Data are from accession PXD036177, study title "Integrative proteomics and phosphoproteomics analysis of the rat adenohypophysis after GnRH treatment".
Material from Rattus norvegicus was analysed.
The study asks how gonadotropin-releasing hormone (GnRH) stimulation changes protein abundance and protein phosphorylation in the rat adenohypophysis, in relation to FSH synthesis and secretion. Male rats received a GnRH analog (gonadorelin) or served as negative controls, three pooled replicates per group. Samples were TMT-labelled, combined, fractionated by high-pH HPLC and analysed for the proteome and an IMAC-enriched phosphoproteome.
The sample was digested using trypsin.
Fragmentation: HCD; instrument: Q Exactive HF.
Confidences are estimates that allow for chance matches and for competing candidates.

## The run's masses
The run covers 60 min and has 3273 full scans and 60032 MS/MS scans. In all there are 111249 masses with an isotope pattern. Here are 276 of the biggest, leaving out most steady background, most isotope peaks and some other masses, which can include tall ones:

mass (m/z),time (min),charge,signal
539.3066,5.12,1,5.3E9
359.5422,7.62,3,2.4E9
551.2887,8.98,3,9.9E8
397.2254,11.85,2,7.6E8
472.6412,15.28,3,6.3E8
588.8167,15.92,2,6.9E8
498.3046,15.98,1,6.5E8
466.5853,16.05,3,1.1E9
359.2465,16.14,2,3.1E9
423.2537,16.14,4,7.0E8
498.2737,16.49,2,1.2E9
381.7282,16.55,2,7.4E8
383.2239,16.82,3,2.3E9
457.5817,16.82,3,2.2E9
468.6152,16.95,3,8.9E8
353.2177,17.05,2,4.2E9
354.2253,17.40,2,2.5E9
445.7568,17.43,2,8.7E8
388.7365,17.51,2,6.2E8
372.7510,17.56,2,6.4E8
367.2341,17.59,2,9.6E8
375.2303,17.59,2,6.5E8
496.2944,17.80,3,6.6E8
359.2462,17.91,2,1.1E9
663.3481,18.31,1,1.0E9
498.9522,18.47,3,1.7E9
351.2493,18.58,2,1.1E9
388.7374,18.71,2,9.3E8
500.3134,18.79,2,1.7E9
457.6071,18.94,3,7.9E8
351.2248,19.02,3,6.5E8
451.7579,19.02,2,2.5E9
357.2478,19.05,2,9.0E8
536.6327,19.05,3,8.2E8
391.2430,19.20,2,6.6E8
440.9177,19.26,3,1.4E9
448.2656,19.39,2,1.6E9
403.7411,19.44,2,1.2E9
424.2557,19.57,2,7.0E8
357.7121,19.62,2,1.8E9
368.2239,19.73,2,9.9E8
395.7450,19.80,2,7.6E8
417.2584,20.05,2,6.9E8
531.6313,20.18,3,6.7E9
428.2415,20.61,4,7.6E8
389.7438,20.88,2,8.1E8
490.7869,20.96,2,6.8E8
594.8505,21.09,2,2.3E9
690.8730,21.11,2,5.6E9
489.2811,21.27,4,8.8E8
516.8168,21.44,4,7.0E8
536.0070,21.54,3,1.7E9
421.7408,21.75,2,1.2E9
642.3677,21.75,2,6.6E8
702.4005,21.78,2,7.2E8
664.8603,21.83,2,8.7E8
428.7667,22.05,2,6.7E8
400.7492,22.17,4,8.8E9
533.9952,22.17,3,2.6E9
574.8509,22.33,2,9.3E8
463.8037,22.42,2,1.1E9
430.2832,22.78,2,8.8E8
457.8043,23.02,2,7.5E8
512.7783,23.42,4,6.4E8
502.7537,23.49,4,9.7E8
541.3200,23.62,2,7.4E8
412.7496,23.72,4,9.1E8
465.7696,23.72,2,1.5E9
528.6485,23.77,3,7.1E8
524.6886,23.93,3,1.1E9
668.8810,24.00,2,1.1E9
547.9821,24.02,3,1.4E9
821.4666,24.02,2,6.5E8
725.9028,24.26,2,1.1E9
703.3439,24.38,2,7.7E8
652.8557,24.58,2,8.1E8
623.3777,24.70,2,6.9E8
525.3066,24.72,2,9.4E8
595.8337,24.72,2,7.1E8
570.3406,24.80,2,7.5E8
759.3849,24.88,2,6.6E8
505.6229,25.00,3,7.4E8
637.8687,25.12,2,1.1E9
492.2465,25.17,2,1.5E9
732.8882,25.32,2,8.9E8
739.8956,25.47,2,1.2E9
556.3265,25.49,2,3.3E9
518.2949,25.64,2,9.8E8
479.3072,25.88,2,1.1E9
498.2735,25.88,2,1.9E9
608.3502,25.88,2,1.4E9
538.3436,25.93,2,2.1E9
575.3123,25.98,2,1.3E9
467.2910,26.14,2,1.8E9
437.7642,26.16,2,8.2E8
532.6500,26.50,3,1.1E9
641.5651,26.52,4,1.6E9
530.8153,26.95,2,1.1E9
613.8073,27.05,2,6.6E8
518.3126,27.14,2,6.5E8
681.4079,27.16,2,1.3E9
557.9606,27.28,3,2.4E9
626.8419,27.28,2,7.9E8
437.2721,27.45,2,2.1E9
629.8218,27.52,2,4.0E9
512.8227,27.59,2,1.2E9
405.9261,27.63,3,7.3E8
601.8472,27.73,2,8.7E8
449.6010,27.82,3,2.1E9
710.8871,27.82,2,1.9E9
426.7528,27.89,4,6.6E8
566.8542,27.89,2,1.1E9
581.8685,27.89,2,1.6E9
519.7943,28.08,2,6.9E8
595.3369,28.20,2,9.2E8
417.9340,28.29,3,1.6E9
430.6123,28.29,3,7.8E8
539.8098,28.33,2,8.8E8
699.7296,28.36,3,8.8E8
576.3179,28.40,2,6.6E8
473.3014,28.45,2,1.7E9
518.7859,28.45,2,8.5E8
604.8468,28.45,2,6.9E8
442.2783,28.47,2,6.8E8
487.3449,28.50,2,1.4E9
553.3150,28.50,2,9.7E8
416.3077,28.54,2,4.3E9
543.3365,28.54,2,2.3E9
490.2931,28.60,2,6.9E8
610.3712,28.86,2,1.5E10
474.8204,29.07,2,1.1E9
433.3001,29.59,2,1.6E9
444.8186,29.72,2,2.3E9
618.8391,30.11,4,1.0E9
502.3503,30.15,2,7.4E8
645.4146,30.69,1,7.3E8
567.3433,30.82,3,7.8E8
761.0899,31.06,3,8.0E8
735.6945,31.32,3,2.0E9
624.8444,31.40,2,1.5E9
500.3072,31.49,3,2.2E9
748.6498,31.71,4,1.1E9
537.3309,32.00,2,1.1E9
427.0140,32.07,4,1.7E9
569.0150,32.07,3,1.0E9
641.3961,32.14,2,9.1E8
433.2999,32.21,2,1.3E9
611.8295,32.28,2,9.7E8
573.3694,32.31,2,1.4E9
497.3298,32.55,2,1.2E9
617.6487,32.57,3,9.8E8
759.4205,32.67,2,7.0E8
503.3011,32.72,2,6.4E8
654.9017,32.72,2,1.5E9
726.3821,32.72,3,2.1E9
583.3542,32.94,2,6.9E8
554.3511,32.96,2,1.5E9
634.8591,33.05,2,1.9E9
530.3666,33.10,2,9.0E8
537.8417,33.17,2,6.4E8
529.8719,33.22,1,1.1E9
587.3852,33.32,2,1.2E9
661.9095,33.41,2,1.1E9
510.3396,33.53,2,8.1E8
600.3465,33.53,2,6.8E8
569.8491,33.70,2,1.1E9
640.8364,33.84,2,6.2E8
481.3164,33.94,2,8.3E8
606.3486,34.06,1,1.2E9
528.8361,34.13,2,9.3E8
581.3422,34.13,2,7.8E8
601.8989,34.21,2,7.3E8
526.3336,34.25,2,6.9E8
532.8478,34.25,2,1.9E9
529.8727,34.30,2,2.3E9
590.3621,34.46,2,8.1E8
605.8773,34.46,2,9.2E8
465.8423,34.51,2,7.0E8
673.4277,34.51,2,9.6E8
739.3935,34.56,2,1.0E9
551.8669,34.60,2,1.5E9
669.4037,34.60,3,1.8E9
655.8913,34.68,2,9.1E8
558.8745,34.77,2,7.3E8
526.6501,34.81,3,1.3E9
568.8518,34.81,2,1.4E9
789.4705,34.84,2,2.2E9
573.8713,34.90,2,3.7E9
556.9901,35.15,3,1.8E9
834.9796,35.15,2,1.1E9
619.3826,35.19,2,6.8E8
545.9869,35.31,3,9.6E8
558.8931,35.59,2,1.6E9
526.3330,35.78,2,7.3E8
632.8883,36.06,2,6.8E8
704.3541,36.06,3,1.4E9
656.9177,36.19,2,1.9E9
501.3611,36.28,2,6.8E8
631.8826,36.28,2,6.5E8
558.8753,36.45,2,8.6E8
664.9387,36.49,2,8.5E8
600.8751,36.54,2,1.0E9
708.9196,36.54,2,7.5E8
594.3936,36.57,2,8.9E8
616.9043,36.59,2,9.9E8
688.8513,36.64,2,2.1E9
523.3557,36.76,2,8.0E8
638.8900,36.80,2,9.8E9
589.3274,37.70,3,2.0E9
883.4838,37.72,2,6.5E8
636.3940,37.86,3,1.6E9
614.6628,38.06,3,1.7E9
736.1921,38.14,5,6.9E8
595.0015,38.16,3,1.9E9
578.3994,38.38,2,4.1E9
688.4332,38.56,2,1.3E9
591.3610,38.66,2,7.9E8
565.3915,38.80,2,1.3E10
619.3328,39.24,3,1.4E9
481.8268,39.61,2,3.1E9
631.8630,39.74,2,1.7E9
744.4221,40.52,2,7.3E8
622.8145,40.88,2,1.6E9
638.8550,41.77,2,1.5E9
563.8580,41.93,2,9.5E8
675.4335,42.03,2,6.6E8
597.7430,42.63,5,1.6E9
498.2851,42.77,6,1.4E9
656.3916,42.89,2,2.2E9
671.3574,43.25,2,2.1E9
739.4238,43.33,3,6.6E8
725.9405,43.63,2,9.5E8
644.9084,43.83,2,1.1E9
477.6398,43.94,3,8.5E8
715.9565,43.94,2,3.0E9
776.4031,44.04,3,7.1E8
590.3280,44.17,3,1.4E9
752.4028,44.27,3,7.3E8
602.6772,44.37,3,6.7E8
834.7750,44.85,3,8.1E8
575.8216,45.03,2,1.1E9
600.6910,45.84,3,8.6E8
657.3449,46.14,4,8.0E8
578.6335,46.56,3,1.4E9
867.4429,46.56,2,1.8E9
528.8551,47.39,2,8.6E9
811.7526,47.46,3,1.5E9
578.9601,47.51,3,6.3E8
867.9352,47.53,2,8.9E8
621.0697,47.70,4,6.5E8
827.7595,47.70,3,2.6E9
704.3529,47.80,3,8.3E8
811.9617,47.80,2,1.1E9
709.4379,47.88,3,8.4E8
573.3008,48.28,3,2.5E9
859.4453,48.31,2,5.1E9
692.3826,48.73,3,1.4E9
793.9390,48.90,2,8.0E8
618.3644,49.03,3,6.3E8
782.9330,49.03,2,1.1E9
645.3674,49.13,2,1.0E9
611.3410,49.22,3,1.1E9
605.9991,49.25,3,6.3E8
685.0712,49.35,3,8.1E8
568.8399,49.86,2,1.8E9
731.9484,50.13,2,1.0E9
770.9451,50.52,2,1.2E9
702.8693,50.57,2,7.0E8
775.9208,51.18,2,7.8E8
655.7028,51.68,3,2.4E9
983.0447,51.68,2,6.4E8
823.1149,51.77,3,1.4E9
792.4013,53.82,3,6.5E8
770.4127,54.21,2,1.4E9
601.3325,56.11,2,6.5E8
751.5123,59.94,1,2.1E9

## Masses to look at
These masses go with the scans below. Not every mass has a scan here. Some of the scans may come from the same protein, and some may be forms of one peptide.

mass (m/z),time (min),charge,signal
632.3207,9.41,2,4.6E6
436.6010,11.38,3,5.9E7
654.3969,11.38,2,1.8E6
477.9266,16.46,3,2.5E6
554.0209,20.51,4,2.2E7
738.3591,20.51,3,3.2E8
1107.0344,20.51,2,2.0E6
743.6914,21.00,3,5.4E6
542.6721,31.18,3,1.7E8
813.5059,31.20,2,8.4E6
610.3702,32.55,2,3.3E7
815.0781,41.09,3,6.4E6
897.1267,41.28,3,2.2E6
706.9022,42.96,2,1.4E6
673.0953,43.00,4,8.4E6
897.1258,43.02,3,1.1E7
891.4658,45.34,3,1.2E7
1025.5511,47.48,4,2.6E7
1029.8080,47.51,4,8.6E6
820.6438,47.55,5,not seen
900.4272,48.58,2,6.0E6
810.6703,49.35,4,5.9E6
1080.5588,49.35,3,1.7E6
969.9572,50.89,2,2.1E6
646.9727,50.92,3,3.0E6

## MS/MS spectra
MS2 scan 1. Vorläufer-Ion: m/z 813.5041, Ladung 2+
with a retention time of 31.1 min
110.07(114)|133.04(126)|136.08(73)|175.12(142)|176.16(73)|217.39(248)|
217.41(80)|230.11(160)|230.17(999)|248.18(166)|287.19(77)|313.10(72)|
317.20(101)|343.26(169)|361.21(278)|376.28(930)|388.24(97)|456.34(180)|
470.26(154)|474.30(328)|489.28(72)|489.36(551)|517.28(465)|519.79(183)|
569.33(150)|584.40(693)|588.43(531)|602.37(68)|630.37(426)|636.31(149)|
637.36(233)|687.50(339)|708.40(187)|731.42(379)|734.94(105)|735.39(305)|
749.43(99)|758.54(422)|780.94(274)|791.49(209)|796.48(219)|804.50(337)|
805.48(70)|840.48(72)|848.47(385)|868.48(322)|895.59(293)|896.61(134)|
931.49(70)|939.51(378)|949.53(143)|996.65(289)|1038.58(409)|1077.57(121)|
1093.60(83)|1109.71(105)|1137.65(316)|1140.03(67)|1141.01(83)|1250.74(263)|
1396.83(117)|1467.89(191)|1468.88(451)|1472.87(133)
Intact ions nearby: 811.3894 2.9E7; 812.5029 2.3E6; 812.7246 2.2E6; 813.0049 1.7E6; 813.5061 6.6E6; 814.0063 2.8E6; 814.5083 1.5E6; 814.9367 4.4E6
Annotation: [(110.07, "imm. H"), (230.17, "whole tag"), (287.19, "b1"), (376.28, "y1"), (388.24, "b2"), (470.26, "b7^2"), (489.28, "a3"), (489.36, "y2"), (517.28, "b3"), (519.79, "b8^2"), (569.33, "b9^2"), (588.43, "y3"), (602.37, "a4"), (630.37, "b4"), (687.50, "y4"), (731.42, "b5"), (758.54, "y5"), (804.50, "precursor-18^2"), (840.48, "a6"), (868.48, "b6"), (895.59, "y6"), (939.51, "b7"), (996.65, "y7"), (1038.58, "b8"), (1137.65, "b9"), (1250.74, "b10")]
Putative peptide: [+229.1629]-GTEITHAVVIK[+229.1629]
Match confidence: very high

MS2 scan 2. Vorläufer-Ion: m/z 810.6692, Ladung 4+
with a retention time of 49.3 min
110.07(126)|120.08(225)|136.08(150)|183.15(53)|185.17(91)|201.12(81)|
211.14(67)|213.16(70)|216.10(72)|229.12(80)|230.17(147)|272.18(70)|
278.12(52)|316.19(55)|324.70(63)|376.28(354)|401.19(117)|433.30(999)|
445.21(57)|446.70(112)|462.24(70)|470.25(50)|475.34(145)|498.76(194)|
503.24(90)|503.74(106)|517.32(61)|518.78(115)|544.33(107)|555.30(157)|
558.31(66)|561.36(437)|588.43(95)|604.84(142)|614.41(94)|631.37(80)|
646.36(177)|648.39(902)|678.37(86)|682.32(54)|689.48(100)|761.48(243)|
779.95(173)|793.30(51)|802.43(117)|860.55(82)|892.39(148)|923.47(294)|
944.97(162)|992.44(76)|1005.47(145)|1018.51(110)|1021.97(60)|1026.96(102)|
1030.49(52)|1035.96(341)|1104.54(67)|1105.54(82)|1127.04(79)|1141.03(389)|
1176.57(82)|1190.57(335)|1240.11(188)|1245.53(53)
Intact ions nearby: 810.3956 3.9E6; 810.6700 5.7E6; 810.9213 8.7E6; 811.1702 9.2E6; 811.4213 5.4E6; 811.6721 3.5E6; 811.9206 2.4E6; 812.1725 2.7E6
Annotation: [(110.07, "imm. H"), (120.08, "imm. F"), (136.08, "imm. Y"), (183.15, "int(PL-28)"), (185.17, "int(LV-28)"), (201.12, "int(TV)"), (211.14, "int(PL)"), (213.16, "int(LV)"), (216.10, "int(SQ)"), (229.12, "int(VE)"), (230.17, "whole tag"), (278.12, "int(YN)"), (316.19, "y4-17^2"), (324.70, "y4^2"), (376.28, "y1"), (433.30, "y2"), (517.32, "b3"), (544.33, "y3-17"), (561.36, "y3"), (631.37, "y4-17"), (646.36, "b4"), (648.39, "y4"), (761.48, "y5"), (860.55, "y6"), (923.47, "b6"), (992.44, "b15^2"), (1026.96, "b16-18^2"), (1035.96, "b16^2"), (1141.03, "b18^2"), (1190.57, "b19^2"), (1240.11, "b20^2")]
Putative peptide: [+229.1629]-STVEYNIFEGMEC[+57.0215]HGSPLVVISQGK[+229.1629]
Match confidence: very high

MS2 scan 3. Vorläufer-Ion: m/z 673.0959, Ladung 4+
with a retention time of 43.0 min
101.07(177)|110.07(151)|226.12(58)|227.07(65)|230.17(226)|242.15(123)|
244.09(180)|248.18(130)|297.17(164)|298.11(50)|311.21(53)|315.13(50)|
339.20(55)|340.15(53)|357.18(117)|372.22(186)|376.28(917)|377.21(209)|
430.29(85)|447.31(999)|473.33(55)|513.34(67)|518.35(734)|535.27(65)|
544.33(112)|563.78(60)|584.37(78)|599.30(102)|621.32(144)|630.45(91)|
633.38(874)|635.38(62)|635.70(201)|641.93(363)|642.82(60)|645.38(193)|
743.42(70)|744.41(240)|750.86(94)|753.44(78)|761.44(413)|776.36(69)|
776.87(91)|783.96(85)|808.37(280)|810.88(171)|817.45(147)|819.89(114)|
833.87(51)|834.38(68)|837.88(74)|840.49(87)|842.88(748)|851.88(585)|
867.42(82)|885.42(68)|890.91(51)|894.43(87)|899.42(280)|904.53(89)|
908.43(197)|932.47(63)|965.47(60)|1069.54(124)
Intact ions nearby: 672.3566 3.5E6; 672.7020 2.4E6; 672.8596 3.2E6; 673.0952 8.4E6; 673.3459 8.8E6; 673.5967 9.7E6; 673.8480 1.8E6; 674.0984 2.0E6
Annotation: [(101.07, "imm. Q"), (110.07, "imm. H"), (230.17, "whole tag"), (242.15, "int(LQ)"), (244.09, "int(QD)"), (315.13, "int(QDA)"), (357.18, "int(LQD)"), (372.22, "y5-18^2"), (376.28, "y1"), (377.21, "b1"), (430.29, "y2-17"), (447.31, "y2"), (518.35, "y3"), (535.27, "b7^2"), (563.78, "b8^2"), (599.30, "b9^2"), (633.38, "y4"), (642.82, "b10^2"), (743.42, "y5-18"), (744.41, "y5-17"), (750.86, "b12^2"), (761.44, "y5"), (808.37, "b13^2"), (817.45, "b5"), (842.88, "b14-18^2"), (851.88, "b14^2"), (899.42, "b15-18^2"), (908.43, "b15^2"), (932.47, "b6"), (1069.54, "b7")]
Putative peptide: [+229.1629]-M[+15.9949]PFPVN[+0.9840]HGASSEDSLLQDAAK[+229.1629]
Match confidence: very high

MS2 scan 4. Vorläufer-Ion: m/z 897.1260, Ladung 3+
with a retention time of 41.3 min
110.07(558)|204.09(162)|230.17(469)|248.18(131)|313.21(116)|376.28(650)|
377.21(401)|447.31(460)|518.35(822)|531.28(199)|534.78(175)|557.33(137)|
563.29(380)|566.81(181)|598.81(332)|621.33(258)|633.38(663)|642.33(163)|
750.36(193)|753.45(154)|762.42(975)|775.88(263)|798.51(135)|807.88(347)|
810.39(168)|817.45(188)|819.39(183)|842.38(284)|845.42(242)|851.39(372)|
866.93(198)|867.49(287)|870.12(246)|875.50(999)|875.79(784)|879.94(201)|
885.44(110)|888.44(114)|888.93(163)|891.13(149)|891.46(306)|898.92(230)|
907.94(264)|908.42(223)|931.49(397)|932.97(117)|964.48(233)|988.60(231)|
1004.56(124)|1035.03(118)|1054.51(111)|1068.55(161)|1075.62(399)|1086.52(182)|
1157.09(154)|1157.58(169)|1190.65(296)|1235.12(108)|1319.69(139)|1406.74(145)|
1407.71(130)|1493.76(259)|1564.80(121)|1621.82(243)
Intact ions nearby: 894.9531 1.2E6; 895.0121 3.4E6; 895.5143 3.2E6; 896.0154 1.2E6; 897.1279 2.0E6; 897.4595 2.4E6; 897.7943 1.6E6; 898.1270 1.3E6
Same neutral mass as scan 3, in a different charge state, but 2 min earlier. A modification may sit on another residue here, which would move the fragments between the two sites. Recurring here: scan 3's b1, b5, y1, y2, y3 and y4.
Annotation: [(110.07, "imm. H"), (230.17, "whole tag"), (376.28, "y1"), (377.21, "b1"), (447.31, "y2"), (518.35, "y3"), (534.78, "b7^2"), (557.33, "b3-64"), (563.29, "b8^2"), (598.81, "b9^2"), (621.33, "b3"), (633.38, "y4"), (642.33, "b10^2"), (750.36, "b12^2"), (753.45, "b5-64"), (762.42, "y5"), (807.88, "b13^2"), (817.45, "b5"), (842.38, "b14-18^2"), (851.39, "b14^2"), (867.49, "b6-64"), (875.50, "y6"), (875.79, "precursor-64^3"), (879.94, "y15^2"), (891.13, "precursor-18^3"), (891.46, "precursor-17^3"), (898.92, "b15-18^2"), (907.94, "b15^2"), (931.49, "b6"), (964.48, "b16^2"), (988.60, "y7"), (1004.56, "b7-64"), (1035.03, "y18^2"), (1068.55, "b7"), (1075.62, "y8"), (1086.52, "b18^2"), (1157.09, "y20^2"), (1190.65, "y9"), (1319.69, "y10"), (1406.74, "y11"), (1493.76, "y12"), (1564.80, "y13"), (1621.82, "y14")]
Putative peptide: [+229.1629]-M[+15.9949]PFPVNHGASSEDSLLQ[+0.9840]DAAK[+229.1629]
Match confidence: very high

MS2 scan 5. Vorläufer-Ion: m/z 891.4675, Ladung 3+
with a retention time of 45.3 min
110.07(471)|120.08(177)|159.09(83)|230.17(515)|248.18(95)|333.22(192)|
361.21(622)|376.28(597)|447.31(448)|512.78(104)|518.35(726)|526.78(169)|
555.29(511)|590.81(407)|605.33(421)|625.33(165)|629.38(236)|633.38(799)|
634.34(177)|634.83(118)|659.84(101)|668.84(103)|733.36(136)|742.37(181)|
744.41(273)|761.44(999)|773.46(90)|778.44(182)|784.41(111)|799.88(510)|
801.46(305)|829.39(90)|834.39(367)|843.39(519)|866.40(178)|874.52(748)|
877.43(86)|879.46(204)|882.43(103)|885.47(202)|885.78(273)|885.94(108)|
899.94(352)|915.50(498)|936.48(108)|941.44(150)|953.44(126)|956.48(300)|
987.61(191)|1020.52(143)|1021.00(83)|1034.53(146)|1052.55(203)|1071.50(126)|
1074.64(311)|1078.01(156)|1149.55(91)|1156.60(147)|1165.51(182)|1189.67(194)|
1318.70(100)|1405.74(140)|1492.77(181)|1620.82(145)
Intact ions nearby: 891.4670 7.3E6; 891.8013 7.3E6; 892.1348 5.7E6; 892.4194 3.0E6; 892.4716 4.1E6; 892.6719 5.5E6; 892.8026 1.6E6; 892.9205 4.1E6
Against scan 3, this peptide measures about 16.97 Da lighter. The peaks in common include scan 3's y1, y2, y3, y4 and y5. Shifted by that mass, divided by the ion's charge: that scan's b6 to 915.50, b7 to 1052.55, b7^2 to 526.78, b8^2 to 555.29, b9^2 to 590.81.
Annotation: [(110.07, "imm. H"), (120.08, "imm. F"), (230.17, "whole tag"), (333.22, "a1"), (361.21, "b1"), (376.28, "y1"), (447.31, "y2"), (518.35, "y3"), (526.78, "b7^2"), (555.29, "b8^2"), (590.81, "b9^2"), (605.33, "b3"), (625.33, "b10-18^2"), (633.38, "y4"), (668.84, "b11-18^2"), (733.36, "b12-18^2"), (742.37, "b12^2"), (744.41, "y5-17"), (761.44, "y5"), (773.46, "a5"), (799.88, "b13^2"), (801.46, "b5"), (834.39, "b14-18^2"), (843.39, "b14^2"), (874.52, "y6"), (879.46, "y15^2"), (885.47, "precursor-18^3"), (885.78, "precursor-17^3"), (899.94, "b15^2"), (915.50, "b6"), (936.48, "y16^2"), (956.48, "b16^2"), (987.61, "y7"), (1020.52, "b17^2"), (1034.53, "y18^2"), (1052.55, "b7"), (1074.64, "y8"), (1078.01, "b18^2"), (1156.60, "y20^2"), (1189.67, "y9"), (1318.70, "y10"), (1405.74, "y11"), (1492.77, "y12"), (1620.82, "y14")]
Putative peptide: [+229.1629]-MPFPVNHGASSEDSLLQDAAK[+229.1629]
Match confidence: very high

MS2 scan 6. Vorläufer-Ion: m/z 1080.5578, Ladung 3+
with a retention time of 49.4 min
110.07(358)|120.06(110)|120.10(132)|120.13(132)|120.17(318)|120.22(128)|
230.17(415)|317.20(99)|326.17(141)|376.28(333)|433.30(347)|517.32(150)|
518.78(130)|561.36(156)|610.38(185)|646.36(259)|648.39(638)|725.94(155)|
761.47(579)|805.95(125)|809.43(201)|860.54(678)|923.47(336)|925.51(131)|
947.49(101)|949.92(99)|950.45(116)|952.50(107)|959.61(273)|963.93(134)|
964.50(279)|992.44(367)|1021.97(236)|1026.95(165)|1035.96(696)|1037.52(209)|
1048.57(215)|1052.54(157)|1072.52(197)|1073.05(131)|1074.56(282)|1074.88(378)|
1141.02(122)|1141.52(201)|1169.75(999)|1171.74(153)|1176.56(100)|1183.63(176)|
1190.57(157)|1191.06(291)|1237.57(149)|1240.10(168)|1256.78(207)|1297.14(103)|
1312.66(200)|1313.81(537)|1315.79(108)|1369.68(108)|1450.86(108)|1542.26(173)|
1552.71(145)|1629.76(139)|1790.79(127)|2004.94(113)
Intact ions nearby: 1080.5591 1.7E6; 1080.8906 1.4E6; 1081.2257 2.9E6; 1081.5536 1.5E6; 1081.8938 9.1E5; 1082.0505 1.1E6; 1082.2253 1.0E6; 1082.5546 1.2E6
The same neutral mass as scan 2, in a different charge state and at about the same time. The peaks in common include that scan's b19^2, b20^2, y1, y2, y3, y4, y5 and y6.
Annotation: [(110.07, "imm. H"), (230.17, "whole tag"), (317.20, "b1"), (376.28, "y1"), (433.30, "y2"), (517.32, "b3"), (561.36, "y3"), (646.36, "b4"), (648.39, "y4"), (725.94, "y12^2"), (761.47, "y5"), (805.95, "y13^2"), (809.43, "b5"), (860.54, "y6"), (923.47, "b6"), (959.61, "y7"), (963.93, "b14^2"), (964.50, "y16^2"), (992.44, "b15^2"), (1026.95, "b16-18^2"), (1035.96, "b16^2"), (1074.56, "precursor-18^3"), (1074.88, "precursor-17^3"), (1141.02, "b18^2"), (1141.52, "b18^2 13C"), (1169.75, "y9"), (1183.63, "b8"), (1190.57, "b19^2"), (1240.10, "b20^2"), (1256.78, "y10"), (1312.66, "b9"), (1313.81, "y11"), (1369.68, "b10"), (1450.86, "y12"), (1629.76, "b12")]
Putative peptide: [+229.1629]-STVEYNIFEGMEC[+57.0215]HGSPLVVISQGK[+229.1629]
Match confidence: very high

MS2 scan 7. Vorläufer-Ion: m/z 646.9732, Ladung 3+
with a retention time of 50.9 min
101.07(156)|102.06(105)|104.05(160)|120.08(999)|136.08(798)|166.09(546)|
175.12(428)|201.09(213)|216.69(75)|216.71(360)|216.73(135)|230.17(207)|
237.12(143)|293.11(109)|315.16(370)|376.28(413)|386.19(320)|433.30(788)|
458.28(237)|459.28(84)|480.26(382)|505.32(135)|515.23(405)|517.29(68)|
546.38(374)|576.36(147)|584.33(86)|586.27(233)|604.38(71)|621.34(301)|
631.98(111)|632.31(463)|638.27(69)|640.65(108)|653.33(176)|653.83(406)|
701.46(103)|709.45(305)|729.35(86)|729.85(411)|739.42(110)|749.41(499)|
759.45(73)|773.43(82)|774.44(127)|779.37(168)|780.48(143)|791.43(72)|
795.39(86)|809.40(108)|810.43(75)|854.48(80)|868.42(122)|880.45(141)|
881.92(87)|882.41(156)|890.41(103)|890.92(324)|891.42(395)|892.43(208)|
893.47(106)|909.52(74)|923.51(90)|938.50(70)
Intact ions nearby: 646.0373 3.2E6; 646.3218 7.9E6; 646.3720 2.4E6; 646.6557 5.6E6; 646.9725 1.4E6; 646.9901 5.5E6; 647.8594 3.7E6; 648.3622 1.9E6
Annotation: [(101.07, "imm. Q"), (102.06, "imm. E"), (104.05, "imm. M"), (120.08, "imm. F"), (136.08, "imm. Y"), (166.09, "y1"), (230.17, "whole tag"), (237.12, "y2"), (458.28, "b2"), (621.34, "b3"), (749.41, "b4"), (880.45, "b5")]
Putative peptide: [+229.1629]-DLYQMSDSQLYEAF
Match confidence: moderate

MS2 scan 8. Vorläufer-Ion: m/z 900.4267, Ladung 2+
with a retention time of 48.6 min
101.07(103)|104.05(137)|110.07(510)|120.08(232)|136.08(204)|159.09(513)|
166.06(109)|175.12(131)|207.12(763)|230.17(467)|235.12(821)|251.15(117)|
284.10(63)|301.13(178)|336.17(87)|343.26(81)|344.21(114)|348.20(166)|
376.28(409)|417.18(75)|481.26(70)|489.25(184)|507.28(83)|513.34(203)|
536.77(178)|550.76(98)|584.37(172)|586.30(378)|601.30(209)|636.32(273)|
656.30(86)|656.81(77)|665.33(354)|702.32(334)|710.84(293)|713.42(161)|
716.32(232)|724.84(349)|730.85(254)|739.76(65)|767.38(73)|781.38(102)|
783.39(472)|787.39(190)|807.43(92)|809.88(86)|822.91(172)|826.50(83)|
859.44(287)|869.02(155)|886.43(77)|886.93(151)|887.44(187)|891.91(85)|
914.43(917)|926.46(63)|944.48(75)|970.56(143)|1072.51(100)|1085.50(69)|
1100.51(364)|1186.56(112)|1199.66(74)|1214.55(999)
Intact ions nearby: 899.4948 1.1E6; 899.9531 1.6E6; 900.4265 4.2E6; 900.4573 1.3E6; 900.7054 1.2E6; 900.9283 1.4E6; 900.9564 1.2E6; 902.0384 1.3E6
Annotation: -
Putative peptide: none found

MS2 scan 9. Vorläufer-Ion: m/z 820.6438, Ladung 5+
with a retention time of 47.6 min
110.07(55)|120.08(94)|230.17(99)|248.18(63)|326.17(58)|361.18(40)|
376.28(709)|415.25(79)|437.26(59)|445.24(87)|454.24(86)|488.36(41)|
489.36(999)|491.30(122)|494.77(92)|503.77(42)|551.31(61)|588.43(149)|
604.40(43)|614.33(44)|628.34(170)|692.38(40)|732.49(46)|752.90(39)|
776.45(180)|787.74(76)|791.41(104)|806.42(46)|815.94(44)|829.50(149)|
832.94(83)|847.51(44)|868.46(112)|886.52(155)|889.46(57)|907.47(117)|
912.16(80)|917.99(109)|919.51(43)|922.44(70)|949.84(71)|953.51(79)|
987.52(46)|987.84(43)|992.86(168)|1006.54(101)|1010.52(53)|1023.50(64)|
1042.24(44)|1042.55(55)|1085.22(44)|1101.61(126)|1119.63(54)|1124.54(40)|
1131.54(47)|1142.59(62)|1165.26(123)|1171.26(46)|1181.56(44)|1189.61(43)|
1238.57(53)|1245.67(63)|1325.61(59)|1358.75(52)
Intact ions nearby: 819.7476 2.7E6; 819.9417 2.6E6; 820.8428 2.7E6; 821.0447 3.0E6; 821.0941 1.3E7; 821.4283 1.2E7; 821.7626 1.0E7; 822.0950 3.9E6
Annotation: [(110.07, "imm. H"), (120.08, "imm. F"), (230.17, "whole tag"), (376.28, "y1"), (415.25, "y6-18^2"), (489.36, "y2"), (588.43, "y3"), (732.49, "y5"), (829.50, "y6-18"), (832.94, "b14^2"), (847.51, "y6"), (868.46, "b15^2"), (912.16, "b22^3"), (917.99, "b16^2"), (949.84, "b23^3"), (953.51, "b17^2"), (992.86, "b24^3"), (1010.52, "b18^2"), (1131.54, "b9"), (1171.26, "b29^3")]
Putative peptide: [+229.1629]-QTIGN[-17.0265]SC[+57.0215]GTIGLIHAVANNQDK[+229.1629]LEFEDGSVLK[+229.1629]
Match confidence: very low
Alternatives: [+229.1629]-Q[-17.0265]TIGNSC[+57.0215]GTIGLIHAVANNQDK[+229.1629]LEFEDGSVLK[+229.1629] (very low)

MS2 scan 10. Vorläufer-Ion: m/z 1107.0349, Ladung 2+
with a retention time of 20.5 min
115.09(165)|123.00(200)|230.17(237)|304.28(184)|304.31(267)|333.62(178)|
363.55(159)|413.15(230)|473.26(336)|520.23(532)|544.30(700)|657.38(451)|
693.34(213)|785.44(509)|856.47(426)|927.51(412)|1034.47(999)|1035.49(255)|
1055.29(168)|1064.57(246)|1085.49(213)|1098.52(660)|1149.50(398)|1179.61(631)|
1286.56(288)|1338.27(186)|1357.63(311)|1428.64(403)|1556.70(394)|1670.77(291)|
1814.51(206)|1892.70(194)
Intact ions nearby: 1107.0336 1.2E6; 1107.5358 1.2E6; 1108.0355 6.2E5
Annotation: [(230.17, "whole tag"), (473.26, "b2"), (520.23, "y4"), (544.30, "b3"), (657.38, "b4"), (785.44, "b5"), (856.47, "b6"), (927.51, "b7"), (1034.47, "y9"), (1064.57, "b8"), (1098.52, "precursor-17^2"), (1149.50, "y10"), (1179.61, "b9"), (1286.56, "y11"), (1428.64, "y13"), (1556.70, "y14")]
Putative peptide: [+229.1629]-NEAIQAAHDSVAQEGQC[+57.0215]R
Match confidence: very high

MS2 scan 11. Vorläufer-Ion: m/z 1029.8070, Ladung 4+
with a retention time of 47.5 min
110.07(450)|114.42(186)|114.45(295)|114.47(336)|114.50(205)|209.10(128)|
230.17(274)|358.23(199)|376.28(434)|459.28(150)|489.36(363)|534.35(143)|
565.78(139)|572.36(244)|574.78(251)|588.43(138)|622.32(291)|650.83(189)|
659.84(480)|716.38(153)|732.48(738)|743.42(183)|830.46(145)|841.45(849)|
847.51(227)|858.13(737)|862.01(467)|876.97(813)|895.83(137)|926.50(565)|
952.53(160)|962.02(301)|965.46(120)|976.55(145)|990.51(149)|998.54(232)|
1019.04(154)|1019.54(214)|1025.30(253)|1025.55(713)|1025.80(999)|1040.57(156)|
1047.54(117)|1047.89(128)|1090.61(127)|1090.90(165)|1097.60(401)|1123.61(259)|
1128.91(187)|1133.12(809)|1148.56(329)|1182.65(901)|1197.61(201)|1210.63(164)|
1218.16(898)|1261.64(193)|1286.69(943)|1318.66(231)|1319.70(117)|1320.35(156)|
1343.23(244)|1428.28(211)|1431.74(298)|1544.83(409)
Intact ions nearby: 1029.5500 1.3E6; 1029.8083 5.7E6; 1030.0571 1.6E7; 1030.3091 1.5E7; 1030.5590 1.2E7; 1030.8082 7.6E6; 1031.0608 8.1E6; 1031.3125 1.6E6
Annotation: [(110.07, "imm. H"), (209.10, "int(HA)"), (230.17, "whole tag"), (358.23, "b1"), (376.28, "y1"), (459.28, "b2"), (489.36, "y2"), (572.36, "b3"), (588.43, "y3"), (732.48, "y5"), (743.42, "b5"), (830.46, "b6"), (841.45, "b14^2"), (847.51, "y6"), (858.13, "y19^3"), (862.01, "y11^2"), (876.97, "b15^2"), (895.83, "y20^3"), (926.50, "b16^2"), (952.53, "y22^3"), (962.02, "b17^2"), (976.55, "y7"), (998.54, "b24^3"), (1019.04, "b18^2"), (1019.54, "b18^2 13C"), (1025.30, "precursor-18^4"), (1025.55, "precursor-17^4"), (1025.80, "precursor-17^4 13C"), (1040.57, "y14^2"), (1097.60, "y15^2"), (1123.61, "y8"), (1128.91, "b27^3"), (1133.12, "y16^2"), (1148.56, "b9"), (1182.65, "y17^2"), (1197.61, "b21^2"), (1218.16, "y18^2"), (1261.64, "b10"), (1286.69, "y19^2"), (1318.66, "b11"), (1343.23, "y20^2"), (1428.28, "y22^2"), (1431.74, "b12"), (1544.83, "b13")]
Putative peptide: [+229.1629]-QTIGNSC[+57.0215]GTIGLIHAVANNQDK[+229.1629]LEFEDGSVLK[+229.1629]
Match confidence: very high

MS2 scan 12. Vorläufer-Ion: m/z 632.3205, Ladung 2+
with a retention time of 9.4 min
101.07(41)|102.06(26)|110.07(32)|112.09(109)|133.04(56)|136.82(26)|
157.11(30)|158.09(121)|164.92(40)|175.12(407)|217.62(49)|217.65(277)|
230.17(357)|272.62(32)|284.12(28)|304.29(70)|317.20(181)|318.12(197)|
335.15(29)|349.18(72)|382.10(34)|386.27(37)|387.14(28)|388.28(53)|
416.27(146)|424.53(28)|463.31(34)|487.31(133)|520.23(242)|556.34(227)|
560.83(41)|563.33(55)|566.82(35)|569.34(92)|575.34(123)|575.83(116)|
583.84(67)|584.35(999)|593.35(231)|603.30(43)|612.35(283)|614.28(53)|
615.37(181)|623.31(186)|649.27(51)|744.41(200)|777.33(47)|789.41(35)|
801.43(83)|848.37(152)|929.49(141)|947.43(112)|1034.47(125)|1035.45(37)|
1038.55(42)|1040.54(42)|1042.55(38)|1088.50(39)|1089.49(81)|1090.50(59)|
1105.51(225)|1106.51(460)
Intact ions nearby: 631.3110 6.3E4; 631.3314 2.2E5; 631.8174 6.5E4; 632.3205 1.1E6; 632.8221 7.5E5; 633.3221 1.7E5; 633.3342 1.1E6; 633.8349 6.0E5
Annotation: [(101.07, "imm. Q"), (102.06, "imm. E"), (112.09, "imm. R-17"), (133.04, "imm. C(cam)"), (157.11, "y1-18"), (158.09, "y1-17"), (175.12, "y1"), (230.17, "whole tag"), (317.20, "b1"), (318.12, "y2-17"), (335.15, "y2"), (388.28, "a2"), (416.27, "b2"), (487.31, "b3"), (520.23, "y4"), (615.37, "b4"), (623.31, "precursor-18^2"), (649.27, "y5"), (744.41, "b5"), (777.33, "y6"), (801.43, "b6"), (848.37, "y7"), (929.49, "b7"), (947.43, "y8")]
Putative peptide: [+229.1629]-SVAQEGQC[+57.0215]R
Match confidence: very high

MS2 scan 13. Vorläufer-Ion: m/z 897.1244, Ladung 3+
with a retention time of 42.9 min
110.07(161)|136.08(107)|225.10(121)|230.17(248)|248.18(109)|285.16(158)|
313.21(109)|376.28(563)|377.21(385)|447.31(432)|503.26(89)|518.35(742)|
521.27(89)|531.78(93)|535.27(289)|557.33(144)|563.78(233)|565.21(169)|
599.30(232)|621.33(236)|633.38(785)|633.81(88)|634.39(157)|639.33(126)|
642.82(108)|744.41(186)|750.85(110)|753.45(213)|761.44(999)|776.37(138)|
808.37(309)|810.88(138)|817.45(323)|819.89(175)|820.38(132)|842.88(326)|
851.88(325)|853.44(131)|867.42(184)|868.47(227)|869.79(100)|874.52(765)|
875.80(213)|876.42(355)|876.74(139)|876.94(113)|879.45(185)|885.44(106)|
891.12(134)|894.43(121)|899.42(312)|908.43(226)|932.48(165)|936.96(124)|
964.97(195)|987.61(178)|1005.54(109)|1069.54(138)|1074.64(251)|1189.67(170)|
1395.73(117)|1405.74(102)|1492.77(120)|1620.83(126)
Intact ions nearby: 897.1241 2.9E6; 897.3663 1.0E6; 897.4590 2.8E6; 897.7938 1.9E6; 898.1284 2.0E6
Same neutral mass as scan 3, at another charge and at about the same time. Recurring here: that scan's b13^2, b14^2, b15^2, y1, y2, y3, y4 and y5.
Annotation: [(110.07, "imm. H"), (230.17, "whole tag"), (376.28, "y1"), (377.21, "b1"), (447.31, "y2"), (518.35, "y3"), (535.27, "b7^2"), (557.33, "b3-64"), (563.78, "b8^2"), (599.30, "b9^2"), (621.33, "b3"), (633.38, "y4"), (633.81, "b10-18^2"), (642.82, "b10^2"), (744.41, "y5-17"), (750.85, "b12^2"), (753.45, "b5-64"), (761.44, "y5"), (808.37, "b13^2"), (817.45, "b5"), (842.88, "b14-18^2"), (851.88, "b14^2"), (874.52, "y6"), (879.45, "y15^2"), (891.12, "precursor-18^3"), (899.42, "b15-18^2"), (908.43, "b15^2"), (932.48, "b6"), (936.96, "y16^2"), (964.97, "b16^2"), (987.61, "y7"), (1005.54, "b7-64"), (1069.54, "b7"), (1074.64, "y8"), (1189.67, "y9"), (1405.74, "y11"), (1492.77, "y12"), (1620.83, "y14")]
Putative peptide: [+229.1629]-M[+15.9949]PFPVN[+0.9840]HGASSEDSLLQDAAK[+229.1629]
Match confidence: very high

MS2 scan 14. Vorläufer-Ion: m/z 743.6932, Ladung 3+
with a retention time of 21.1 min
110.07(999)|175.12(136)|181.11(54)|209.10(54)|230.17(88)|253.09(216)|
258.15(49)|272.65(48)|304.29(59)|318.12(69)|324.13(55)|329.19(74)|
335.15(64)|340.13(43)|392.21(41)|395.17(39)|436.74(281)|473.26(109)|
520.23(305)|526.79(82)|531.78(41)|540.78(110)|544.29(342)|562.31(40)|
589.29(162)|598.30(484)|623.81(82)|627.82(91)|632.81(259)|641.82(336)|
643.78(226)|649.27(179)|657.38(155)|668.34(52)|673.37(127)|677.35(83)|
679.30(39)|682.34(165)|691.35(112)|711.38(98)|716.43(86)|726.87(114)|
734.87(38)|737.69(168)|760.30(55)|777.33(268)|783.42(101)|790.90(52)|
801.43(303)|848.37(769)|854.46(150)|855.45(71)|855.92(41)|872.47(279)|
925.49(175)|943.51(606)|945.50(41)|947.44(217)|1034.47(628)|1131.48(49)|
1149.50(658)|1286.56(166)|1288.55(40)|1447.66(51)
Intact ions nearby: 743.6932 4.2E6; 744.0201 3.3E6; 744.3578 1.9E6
Annotation: -
Putative peptide: no confident match

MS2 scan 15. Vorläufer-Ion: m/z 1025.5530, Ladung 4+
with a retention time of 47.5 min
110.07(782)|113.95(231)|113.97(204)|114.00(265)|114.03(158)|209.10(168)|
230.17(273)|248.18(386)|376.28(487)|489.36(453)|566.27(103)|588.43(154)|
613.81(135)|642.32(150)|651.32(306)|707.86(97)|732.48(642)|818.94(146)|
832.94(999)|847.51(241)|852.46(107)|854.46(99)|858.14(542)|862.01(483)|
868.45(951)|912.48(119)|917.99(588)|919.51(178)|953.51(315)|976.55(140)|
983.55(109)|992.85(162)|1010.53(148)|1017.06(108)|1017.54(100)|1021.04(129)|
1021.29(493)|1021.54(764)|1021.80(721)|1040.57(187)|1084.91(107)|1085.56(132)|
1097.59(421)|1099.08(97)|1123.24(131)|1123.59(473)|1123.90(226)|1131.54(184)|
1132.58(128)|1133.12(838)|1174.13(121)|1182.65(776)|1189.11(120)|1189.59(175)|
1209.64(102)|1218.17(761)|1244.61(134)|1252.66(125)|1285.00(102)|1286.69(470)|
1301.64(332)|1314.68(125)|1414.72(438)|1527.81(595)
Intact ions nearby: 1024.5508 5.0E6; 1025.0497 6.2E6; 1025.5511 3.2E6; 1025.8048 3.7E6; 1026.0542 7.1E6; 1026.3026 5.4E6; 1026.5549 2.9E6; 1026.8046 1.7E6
Annotation: [(110.07, "imm. H"), (209.10, "int(HA)"), (230.17, "whole tag"), (376.28, "y1"), (489.36, "y2"), (588.43, "y3"), (732.48, "y5"), (832.94, "b14^2"), (847.51, "y6"), (858.14, "y19^3"), (862.01, "y11^2"), (868.45, "b15^2"), (917.99, "b16^2"), (953.51, "b17^2"), (976.55, "y7"), (983.55, "y13^2"), (992.85, "b24^3"), (1010.53, "b18^2"), (1021.04, "precursor-18^4"), (1021.29, "precursor-17^4"), (1021.54, "precursor-17^4 13C"), (1021.80, "precursor-17^4 13C2"), (1040.57, "y14^2"), (1097.59, "y15^2"), (1123.24, "b27^3"), (1131.54, "b9"), (1133.12, "y16^2"), (1174.13, "y17-17^2"), (1182.65, "y17^2"), (1189.11, "b21^2"), (1209.64, "y18-17^2"), (1218.17, "y18^2"), (1244.61, "b10"), (1252.66, "y9"), (1286.69, "y19^2"), (1301.64, "b11"), (1414.72, "b12"), (1527.81, "b13")]
Putative peptide: [+229.1629]-Q[-17.0265]TIGNSC[+57.0215]GTIGLIHAVANNQDK[+229.1629]LEFEDGSVLK[+229.1629]
Match confidence: low
Alternatives: [+229.1629]-QTIGN[-17.0265]SC[+57.0215]GTIGLIHAVANNQDK[+229.1629]LEFEDGSVLK[+229.1629] (very low)

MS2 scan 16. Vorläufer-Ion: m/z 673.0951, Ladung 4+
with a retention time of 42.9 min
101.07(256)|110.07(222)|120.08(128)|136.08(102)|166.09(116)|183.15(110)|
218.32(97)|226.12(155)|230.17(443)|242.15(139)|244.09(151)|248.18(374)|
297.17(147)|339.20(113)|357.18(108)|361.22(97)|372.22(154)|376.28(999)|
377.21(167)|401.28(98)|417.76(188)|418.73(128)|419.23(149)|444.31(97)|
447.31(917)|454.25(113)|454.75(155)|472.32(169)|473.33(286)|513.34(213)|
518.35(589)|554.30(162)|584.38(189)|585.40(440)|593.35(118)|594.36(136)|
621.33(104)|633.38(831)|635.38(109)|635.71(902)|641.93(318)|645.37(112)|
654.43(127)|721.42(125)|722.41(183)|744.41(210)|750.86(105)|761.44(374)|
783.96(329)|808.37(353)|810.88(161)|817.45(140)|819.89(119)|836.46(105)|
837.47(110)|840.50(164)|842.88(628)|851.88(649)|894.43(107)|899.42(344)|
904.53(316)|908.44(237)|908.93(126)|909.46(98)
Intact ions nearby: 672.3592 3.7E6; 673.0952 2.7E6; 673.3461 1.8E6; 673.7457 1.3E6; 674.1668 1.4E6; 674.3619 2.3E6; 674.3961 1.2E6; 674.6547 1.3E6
The same neutral mass as scan 13, at another charge and at about the same time. Shared peaks include scan 13's b12^2, b13^2, b14^2, y1, y2, y3, y4 and y5.
Annotation: [(101.07, "imm. Q"), (110.07, "imm. H"), (120.08, "imm. F"), (230.17, "whole tag"), (242.15, "int(LQ)"), (244.09, "int(QD)"), (357.18, "int(LQD)"), (372.22, "y5-18^2"), (376.28, "y1"), (377.21, "b1"), (447.31, "y2"), (518.35, "y3"), (621.33, "b3"), (633.38, "y4"), (744.41, "y5-17"), (750.86, "b12^2"), (761.44, "y5"), (808.37, "b13^2"), (817.45, "b5"), (842.88, "b14-18^2"), (851.88, "b14^2"), (899.42, "b15-18^2")]
Putative peptide: [+229.1629]-M[+15.9949]PFPVN[+0.9840]HGASSEDSLLQDAAK[+229.1629]
Match confidence: high

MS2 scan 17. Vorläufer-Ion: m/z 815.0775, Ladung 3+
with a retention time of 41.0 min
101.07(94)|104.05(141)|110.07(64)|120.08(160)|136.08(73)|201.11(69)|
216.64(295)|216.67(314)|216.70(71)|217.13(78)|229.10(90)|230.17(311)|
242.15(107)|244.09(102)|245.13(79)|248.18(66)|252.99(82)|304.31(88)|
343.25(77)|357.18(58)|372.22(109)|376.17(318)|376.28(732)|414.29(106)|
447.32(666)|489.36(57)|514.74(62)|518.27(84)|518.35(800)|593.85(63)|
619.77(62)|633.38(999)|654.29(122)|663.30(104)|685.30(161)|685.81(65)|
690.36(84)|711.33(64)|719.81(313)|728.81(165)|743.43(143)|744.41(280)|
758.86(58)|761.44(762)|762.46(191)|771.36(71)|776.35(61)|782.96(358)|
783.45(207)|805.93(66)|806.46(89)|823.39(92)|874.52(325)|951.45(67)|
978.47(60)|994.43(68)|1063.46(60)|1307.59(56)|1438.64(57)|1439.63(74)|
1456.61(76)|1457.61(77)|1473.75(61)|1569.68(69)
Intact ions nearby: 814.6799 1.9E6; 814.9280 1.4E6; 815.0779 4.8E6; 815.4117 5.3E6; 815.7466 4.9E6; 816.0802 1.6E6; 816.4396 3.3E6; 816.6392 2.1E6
Relative to scan 5, the neutral mass is about 229.17 Da lighter. Recurring here: scan 5's y1, y2, y3, y4, y5 and y6. Moved by the same mass, divided by the ion's charge: scan 5's b3 to 376.17, b7 to 823.39, b13^2 to 685.30, b14^2 to 728.81.
Annotation: [(101.07, "imm. Q"), (104.05, "imm. M"), (110.07, "imm. H"), (120.08, "imm. F"), (201.11, "a2"), (217.13, "int(PF-28)"), (229.10, "b2"), (230.17, "whole tag"), (242.15, "int(LQ)"), (244.09, "int(QD)"), (245.13, "int(PF)"), (357.18, "int(LQD)"), (372.22, "y5-18^2"), (376.17, "b3"), (376.28, "y1"), (447.32, "y2"), (518.35, "y3"), (633.38, "y4"), (685.30, "b13^2"), (719.81, "b14-18^2"), (728.81, "b14^2"), (743.43, "y5-18"), (744.41, "y5-17"), (761.44, "y5"), (776.35, "b15-18^2"), (823.39, "b7"), (874.52, "y6"), (951.45, "b9"), (1456.61, "b14"), (1457.61, "b14 13C"), (1569.68, "b15")]
Putative peptide: MPFPVNHGASSEDSLLQDAAK[+229.1629]
Match confidence: very high

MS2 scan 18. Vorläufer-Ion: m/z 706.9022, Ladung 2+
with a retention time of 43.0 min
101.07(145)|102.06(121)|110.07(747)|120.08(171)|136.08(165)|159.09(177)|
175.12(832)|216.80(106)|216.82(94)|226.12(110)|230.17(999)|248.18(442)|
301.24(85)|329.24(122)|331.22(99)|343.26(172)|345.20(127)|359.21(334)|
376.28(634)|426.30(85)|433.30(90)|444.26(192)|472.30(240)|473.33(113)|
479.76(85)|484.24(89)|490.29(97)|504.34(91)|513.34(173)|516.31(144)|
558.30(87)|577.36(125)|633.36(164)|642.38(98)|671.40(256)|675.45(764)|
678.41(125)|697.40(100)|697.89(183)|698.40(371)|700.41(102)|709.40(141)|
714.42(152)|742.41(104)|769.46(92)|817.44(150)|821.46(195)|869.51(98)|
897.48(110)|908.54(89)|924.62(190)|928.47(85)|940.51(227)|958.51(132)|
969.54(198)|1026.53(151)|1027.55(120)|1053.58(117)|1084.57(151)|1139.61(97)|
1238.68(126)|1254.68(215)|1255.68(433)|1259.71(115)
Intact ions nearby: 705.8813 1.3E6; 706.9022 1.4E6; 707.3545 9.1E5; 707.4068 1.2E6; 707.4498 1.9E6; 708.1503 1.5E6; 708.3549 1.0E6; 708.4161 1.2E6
Annotation: [(102.06, "imm. E"), (175.12, "y1"), (230.17, "whole tag"), (301.24, "a1"), (329.24, "b1"), (516.31, "y4"), (558.30, "b3"), (671.40, "b4"), (697.89, "precursor-18^2"), (742.41, "y6"), (897.48, "b6"), (969.54, "y8"), (1026.53, "b7"), (1084.57, "y9"), (1139.61, "b8"), (1238.68, "b9")]
Putative peptide: [+229.1629]-VDNLPEELVR
Match confidence: very high

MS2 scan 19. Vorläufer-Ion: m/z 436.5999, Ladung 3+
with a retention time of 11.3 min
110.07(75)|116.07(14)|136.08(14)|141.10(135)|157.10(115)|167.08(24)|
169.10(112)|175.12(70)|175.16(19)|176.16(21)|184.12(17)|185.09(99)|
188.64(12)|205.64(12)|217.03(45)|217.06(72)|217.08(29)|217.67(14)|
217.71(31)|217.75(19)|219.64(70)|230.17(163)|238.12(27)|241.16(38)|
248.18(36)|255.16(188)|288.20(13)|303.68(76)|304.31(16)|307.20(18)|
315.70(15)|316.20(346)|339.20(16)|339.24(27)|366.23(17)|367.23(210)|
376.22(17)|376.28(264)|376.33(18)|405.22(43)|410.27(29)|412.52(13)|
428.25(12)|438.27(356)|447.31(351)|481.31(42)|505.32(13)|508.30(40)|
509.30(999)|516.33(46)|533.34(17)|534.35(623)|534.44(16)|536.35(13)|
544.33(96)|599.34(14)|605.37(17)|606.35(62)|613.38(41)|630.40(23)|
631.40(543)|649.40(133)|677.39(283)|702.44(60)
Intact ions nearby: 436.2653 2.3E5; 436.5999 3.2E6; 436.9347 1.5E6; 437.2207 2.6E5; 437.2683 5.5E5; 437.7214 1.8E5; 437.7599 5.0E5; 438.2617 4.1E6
Annotation: [(110.07, "imm. H"), (141.10, "int(AP-28)"), (157.10, "int(PS-28)"), (167.08, "int(PS-18)"), (169.10, "int(AP)"), (184.12, "b1^2"), (185.09, "int(PS)"), (219.64, "b2^2"), (230.17, "whole tag"), (255.16, "b3^2"), (303.68, "b4^2"), (307.20, "y4-18^2"), (316.20, "y4^2"), (339.20, "b5^2"), (339.24, "a1"), (367.23, "b1"), (376.28, "y1"), (410.27, "a2"), (438.27, "b2"), (447.31, "y2"), (481.31, "a3"), (509.30, "b3"), (516.33, "y3-18"), (534.35, "y3"), (606.35, "b4"), (613.38, "y4-18"), (631.40, "y4"), (649.40, "a5"), (677.39, "b5"), (702.44, "y5")]
Putative peptide: [+229.1629]-HAAPAPSAK[+229.1629]
Match confidence: very high

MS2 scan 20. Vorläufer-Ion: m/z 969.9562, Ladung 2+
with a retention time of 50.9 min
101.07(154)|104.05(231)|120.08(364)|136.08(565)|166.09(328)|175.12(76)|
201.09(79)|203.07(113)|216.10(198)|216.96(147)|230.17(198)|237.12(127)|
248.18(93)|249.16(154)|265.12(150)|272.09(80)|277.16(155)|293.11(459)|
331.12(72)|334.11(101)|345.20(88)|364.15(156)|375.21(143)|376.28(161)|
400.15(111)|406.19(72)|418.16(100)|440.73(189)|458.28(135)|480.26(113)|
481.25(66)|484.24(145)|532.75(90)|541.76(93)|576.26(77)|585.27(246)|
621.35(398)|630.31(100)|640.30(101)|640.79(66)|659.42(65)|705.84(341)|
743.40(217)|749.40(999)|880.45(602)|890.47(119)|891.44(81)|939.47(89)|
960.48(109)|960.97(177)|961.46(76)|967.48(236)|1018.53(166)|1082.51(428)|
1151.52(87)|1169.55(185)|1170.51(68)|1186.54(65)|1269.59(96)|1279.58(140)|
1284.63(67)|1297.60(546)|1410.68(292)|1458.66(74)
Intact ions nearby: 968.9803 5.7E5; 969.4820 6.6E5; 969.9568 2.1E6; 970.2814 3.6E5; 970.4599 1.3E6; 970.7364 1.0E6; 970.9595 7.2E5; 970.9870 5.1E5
Annotation: [(101.07, "imm. Q"), (104.05, "imm. M"), (120.08, "imm. F"), (136.08, "imm. Y"), (166.09, "y1"), (201.09, "int(EA)"), (203.07, "int(SD)"), (216.10, "int(SQ)"), (230.17, "whole tag"), (237.12, "y2"), (249.16, "int(LY-28)"), (265.12, "int(YE-28)"), (277.16, "int(LY)"), (293.11, "int(YE)"), (334.11, "int(MSD)"), (345.20, "b1"), (364.15, "int(YEA)"), (418.16, "int(SDSQ)"), (458.28, "b2"), (621.35, "b3"), (749.40, "b4"), (880.45, "b5"), (967.48, "b6"), (1082.51, "b7"), (1169.55, "b8"), (1279.58, "b9-18"), (1297.60, "b9"), (1410.68, "b10")]
Putative peptide: [+229.1629]-DLYQMSDSQLYEAF
Match confidence: very high

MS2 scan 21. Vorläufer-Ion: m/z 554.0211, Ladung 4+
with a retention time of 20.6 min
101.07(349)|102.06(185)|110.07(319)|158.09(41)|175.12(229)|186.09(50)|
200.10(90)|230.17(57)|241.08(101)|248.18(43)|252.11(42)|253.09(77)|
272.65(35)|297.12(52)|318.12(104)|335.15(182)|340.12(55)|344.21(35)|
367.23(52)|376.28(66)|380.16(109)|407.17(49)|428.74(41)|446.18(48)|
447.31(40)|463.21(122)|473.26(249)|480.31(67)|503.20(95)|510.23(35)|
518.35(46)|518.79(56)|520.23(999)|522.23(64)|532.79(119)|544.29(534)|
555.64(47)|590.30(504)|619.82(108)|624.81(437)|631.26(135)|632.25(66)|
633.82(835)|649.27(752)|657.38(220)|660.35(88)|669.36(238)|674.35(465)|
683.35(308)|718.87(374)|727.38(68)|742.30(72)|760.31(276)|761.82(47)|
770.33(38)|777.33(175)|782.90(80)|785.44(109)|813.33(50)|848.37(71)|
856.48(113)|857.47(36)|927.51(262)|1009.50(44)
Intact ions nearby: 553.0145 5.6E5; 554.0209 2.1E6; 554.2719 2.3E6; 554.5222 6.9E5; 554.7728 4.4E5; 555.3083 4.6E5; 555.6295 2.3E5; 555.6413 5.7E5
Same neutral mass as scan 10, in a different charge state and at about the same time. The peaks in common include that scan's b2, b3, b4, b5, b6, b7 and y4.
Annotation: [(101.07, "imm. Q"), (102.06, "imm. E"), (110.07, "imm. H"), (158.09, "y1-17"), (175.12, "y1"), (186.09, "int(GQ)"), (200.10, "int(QA)"), (230.17, "whole tag"), (252.11, "y4-17^2"), (253.09, "int(HD)"), (318.12, "y2-17"), (335.15, "y2"), (340.12, "int(HDS)"), (344.21, "b1"), (380.16, "y6-18^2"), (446.18, "y3-17"), (463.21, "y3"), (473.26, "b2"), (503.20, "y4-17"), (520.23, "y4"), (532.79, "b8^2"), (544.29, "b3"), (590.30, "b9^2"), (624.81, "b10-18^2"), (631.26, "y5-18"), (632.25, "y5-17"), (633.82, "b10^2"), (649.27, "y5"), (657.38, "b4"), (674.35, "b11-18^2"), (683.35, "b11^2"), (718.87, "b12^2"), (760.31, "y6-17"), (770.33, "y14-17^2"), (777.33, "y6"), (782.90, "b13^2"), (785.44, "b5"), (848.37, "y7"), (856.48, "b6"), (927.51, "b7")]
Putative peptide: [+229.1629]-NEAIQAAHDSVAQEGQC[+57.0215]R
Match confidence: very high

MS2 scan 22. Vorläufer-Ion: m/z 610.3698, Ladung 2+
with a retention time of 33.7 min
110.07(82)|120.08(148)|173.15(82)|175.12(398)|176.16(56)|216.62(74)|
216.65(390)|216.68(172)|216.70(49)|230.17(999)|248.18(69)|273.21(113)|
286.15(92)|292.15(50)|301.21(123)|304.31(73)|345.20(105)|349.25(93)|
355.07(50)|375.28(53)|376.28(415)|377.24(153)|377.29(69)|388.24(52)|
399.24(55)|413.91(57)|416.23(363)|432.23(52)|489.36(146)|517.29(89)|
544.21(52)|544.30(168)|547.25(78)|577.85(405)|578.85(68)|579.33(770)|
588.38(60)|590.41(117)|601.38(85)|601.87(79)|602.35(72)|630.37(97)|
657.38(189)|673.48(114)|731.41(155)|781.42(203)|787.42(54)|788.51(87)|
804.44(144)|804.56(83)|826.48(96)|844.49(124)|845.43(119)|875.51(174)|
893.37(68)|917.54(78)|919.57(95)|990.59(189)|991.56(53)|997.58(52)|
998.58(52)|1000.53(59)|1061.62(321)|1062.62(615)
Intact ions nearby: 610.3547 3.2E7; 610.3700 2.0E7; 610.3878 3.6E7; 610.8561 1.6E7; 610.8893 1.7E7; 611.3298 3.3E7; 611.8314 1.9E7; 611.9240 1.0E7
Annotation: [(230.17, "whole tag"), (376.28, "y1"), (432.23, "b2"), (489.36, "y2"), (547.25, "b3"), (673.48, "y4"), (788.51, "y5")]
Putative peptide: [+229.1629]-SDDALLK[+229.1629]
Match confidence: very low
Alternatives: [+229.1629]-DSDALLK[+229.1629] (very low)

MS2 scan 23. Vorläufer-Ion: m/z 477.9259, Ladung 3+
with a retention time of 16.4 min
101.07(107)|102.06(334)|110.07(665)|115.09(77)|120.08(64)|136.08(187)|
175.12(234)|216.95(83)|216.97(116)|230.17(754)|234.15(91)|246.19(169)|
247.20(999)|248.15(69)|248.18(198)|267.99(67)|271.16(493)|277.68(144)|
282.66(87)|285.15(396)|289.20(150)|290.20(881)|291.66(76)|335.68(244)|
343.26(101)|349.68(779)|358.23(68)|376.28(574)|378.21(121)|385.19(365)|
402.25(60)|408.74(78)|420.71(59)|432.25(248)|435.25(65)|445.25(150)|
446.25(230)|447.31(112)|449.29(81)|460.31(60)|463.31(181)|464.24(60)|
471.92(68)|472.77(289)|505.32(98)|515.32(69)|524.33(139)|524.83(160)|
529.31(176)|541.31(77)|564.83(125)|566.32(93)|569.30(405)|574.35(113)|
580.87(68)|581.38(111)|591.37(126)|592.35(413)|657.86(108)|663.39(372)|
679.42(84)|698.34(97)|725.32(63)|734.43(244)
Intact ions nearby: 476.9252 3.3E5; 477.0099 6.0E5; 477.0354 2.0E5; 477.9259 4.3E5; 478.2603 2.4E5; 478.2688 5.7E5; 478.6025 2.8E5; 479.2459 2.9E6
Annotation: [(102.06, "imm. E"), (110.07, "imm. H"), (230.17, "whole tag"), (285.15, "b2^2"), (349.68, "b3^2"), (376.28, "y1"), (385.19, "b4^2"), (420.71, "b5^2"), (432.25, "b1"), (471.92, "precursor-18^3"), (541.31, "a2"), (569.30, "b2"), (574.35, "y3-18"), (592.35, "y3"), (663.39, "y4"), (698.34, "b3"), (734.43, "y5")]
Putative peptide: [+229.1629]-W[+15.9949]HEAADTK[+229.1629]
Match confidence: low

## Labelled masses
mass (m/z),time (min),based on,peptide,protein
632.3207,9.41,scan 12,[+229.1629]-SVAQEGQC[+57.0215]R,Uchl1
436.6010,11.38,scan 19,[+229.1629]-HAAPAPSAK[+229.1629],Crmp1
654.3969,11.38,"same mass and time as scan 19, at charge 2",[+229.1629]-HAAPAPSAK[+229.1629],Crmp1
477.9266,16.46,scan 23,[+229.1629]-W[+15.9949]HEAADTK[+229.1629] (uncertain),"Crmp1, if the peptide is right"
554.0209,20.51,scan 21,[+229.1629]-NEAIQAAHDSVAQEGQC[+57.0215]R,Uchl1
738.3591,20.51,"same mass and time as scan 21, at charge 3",[+229.1629]-NEAIQAAHDSVAQEGQC[+57.0215]R,Uchl1
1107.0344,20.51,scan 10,[+229.1629]-NEAIQAAHDSVAQEGQC[+57.0215]R,Uchl1
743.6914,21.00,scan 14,unknown,-
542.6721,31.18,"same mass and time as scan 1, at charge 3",[+229.1629]-GTEITHAVVIK[+229.1629],Eif3c
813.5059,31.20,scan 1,[+229.1629]-GTEITHAVVIK[+229.1629],Eif3c
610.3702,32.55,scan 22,[+229.1629]-SDDALLK[+229.1629] (only a guess),"Gh1, if the peptide is right"
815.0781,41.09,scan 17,MPFPVNHGASSEDSLLQDAAK[+229.1629],Uchl1
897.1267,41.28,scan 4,[+229.1629]-M[+15.9949]PFPVNHGASSEDSLLQ[+0.9840]DAAK[+229.1629],Uchl1
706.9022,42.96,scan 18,[+229.1629]-VDNLPEELVR,Sytl2
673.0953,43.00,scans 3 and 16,[+229.1629]-M[+15.9949]PFPVN[+0.9840]HGASSEDSLLQDAAK[+229.1629],Uchl1
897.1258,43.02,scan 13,[+229.1629]-M[+15.9949]PFPVN[+0.9840]HGASSEDSLLQDAAK[+229.1629],Uchl1
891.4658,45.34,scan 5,[+229.1629]-MPFPVNHGASSEDSLLQDAAK[+229.1629],Uchl1
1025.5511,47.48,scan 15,[+229.1629]-Q[-17.0265]TIGNSC[+57.0215]GTIGLIHAVANNQDK[+229.1629]LEFEDGSVLK[+229.1629] (only a guess),"Uchl1, if the peptide is right"
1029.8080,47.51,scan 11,[+229.1629]-QTIGNSC[+57.0215]GTIGLIHAVANNQDK[+229.1629]LEFEDGSVLK[+229.1629],Uchl1
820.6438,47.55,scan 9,[+229.1629]-QTIGN[-17.0265]SC[+57.0215]GTIGLIHAVANNQDK[+229.1629]LEFEDGSVLK[+229.1629] (only a guess),"Uchl1, if the peptide is right"
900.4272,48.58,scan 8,unknown,-
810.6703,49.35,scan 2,[+229.1629]-STVEYNIFEGMEC[+57.0215]HGSPLVVISQGK[+229.1629],Crmp1
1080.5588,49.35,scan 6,[+229.1629]-STVEYNIFEGMEC[+57.0215]HGSPLVVISQGK[+229.1629],Crmp1
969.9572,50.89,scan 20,[+229.1629]-DLYQMSDSQLYEAF,Crmp1
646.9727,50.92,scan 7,[+229.1629]-DLYQMSDSQLYEAF (uncertain),"Crmp1, if the peptide is right"

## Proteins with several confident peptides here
- Scans 2, 6, 19 and 20: 3 peptides of Dihydropyrimidinase-related protein 1 (Crmp1, Q62950). These scans cover residues 172-185, 427-451 and 512-520 of its 572 residues. Scans 7 and 23 may belong here too.
- Scans 3, 4, 5, 10, 11, 12, 13, 16, 17 and 21: 4 peptides of Ubiquitin carboxyl-terminal hydrolase isozyme L1 (Uchl1, Q00981). These scans cover residues 84-115, 136-153 and 179-199 of its 223 residues. Scans 9 and 15 may belong here too.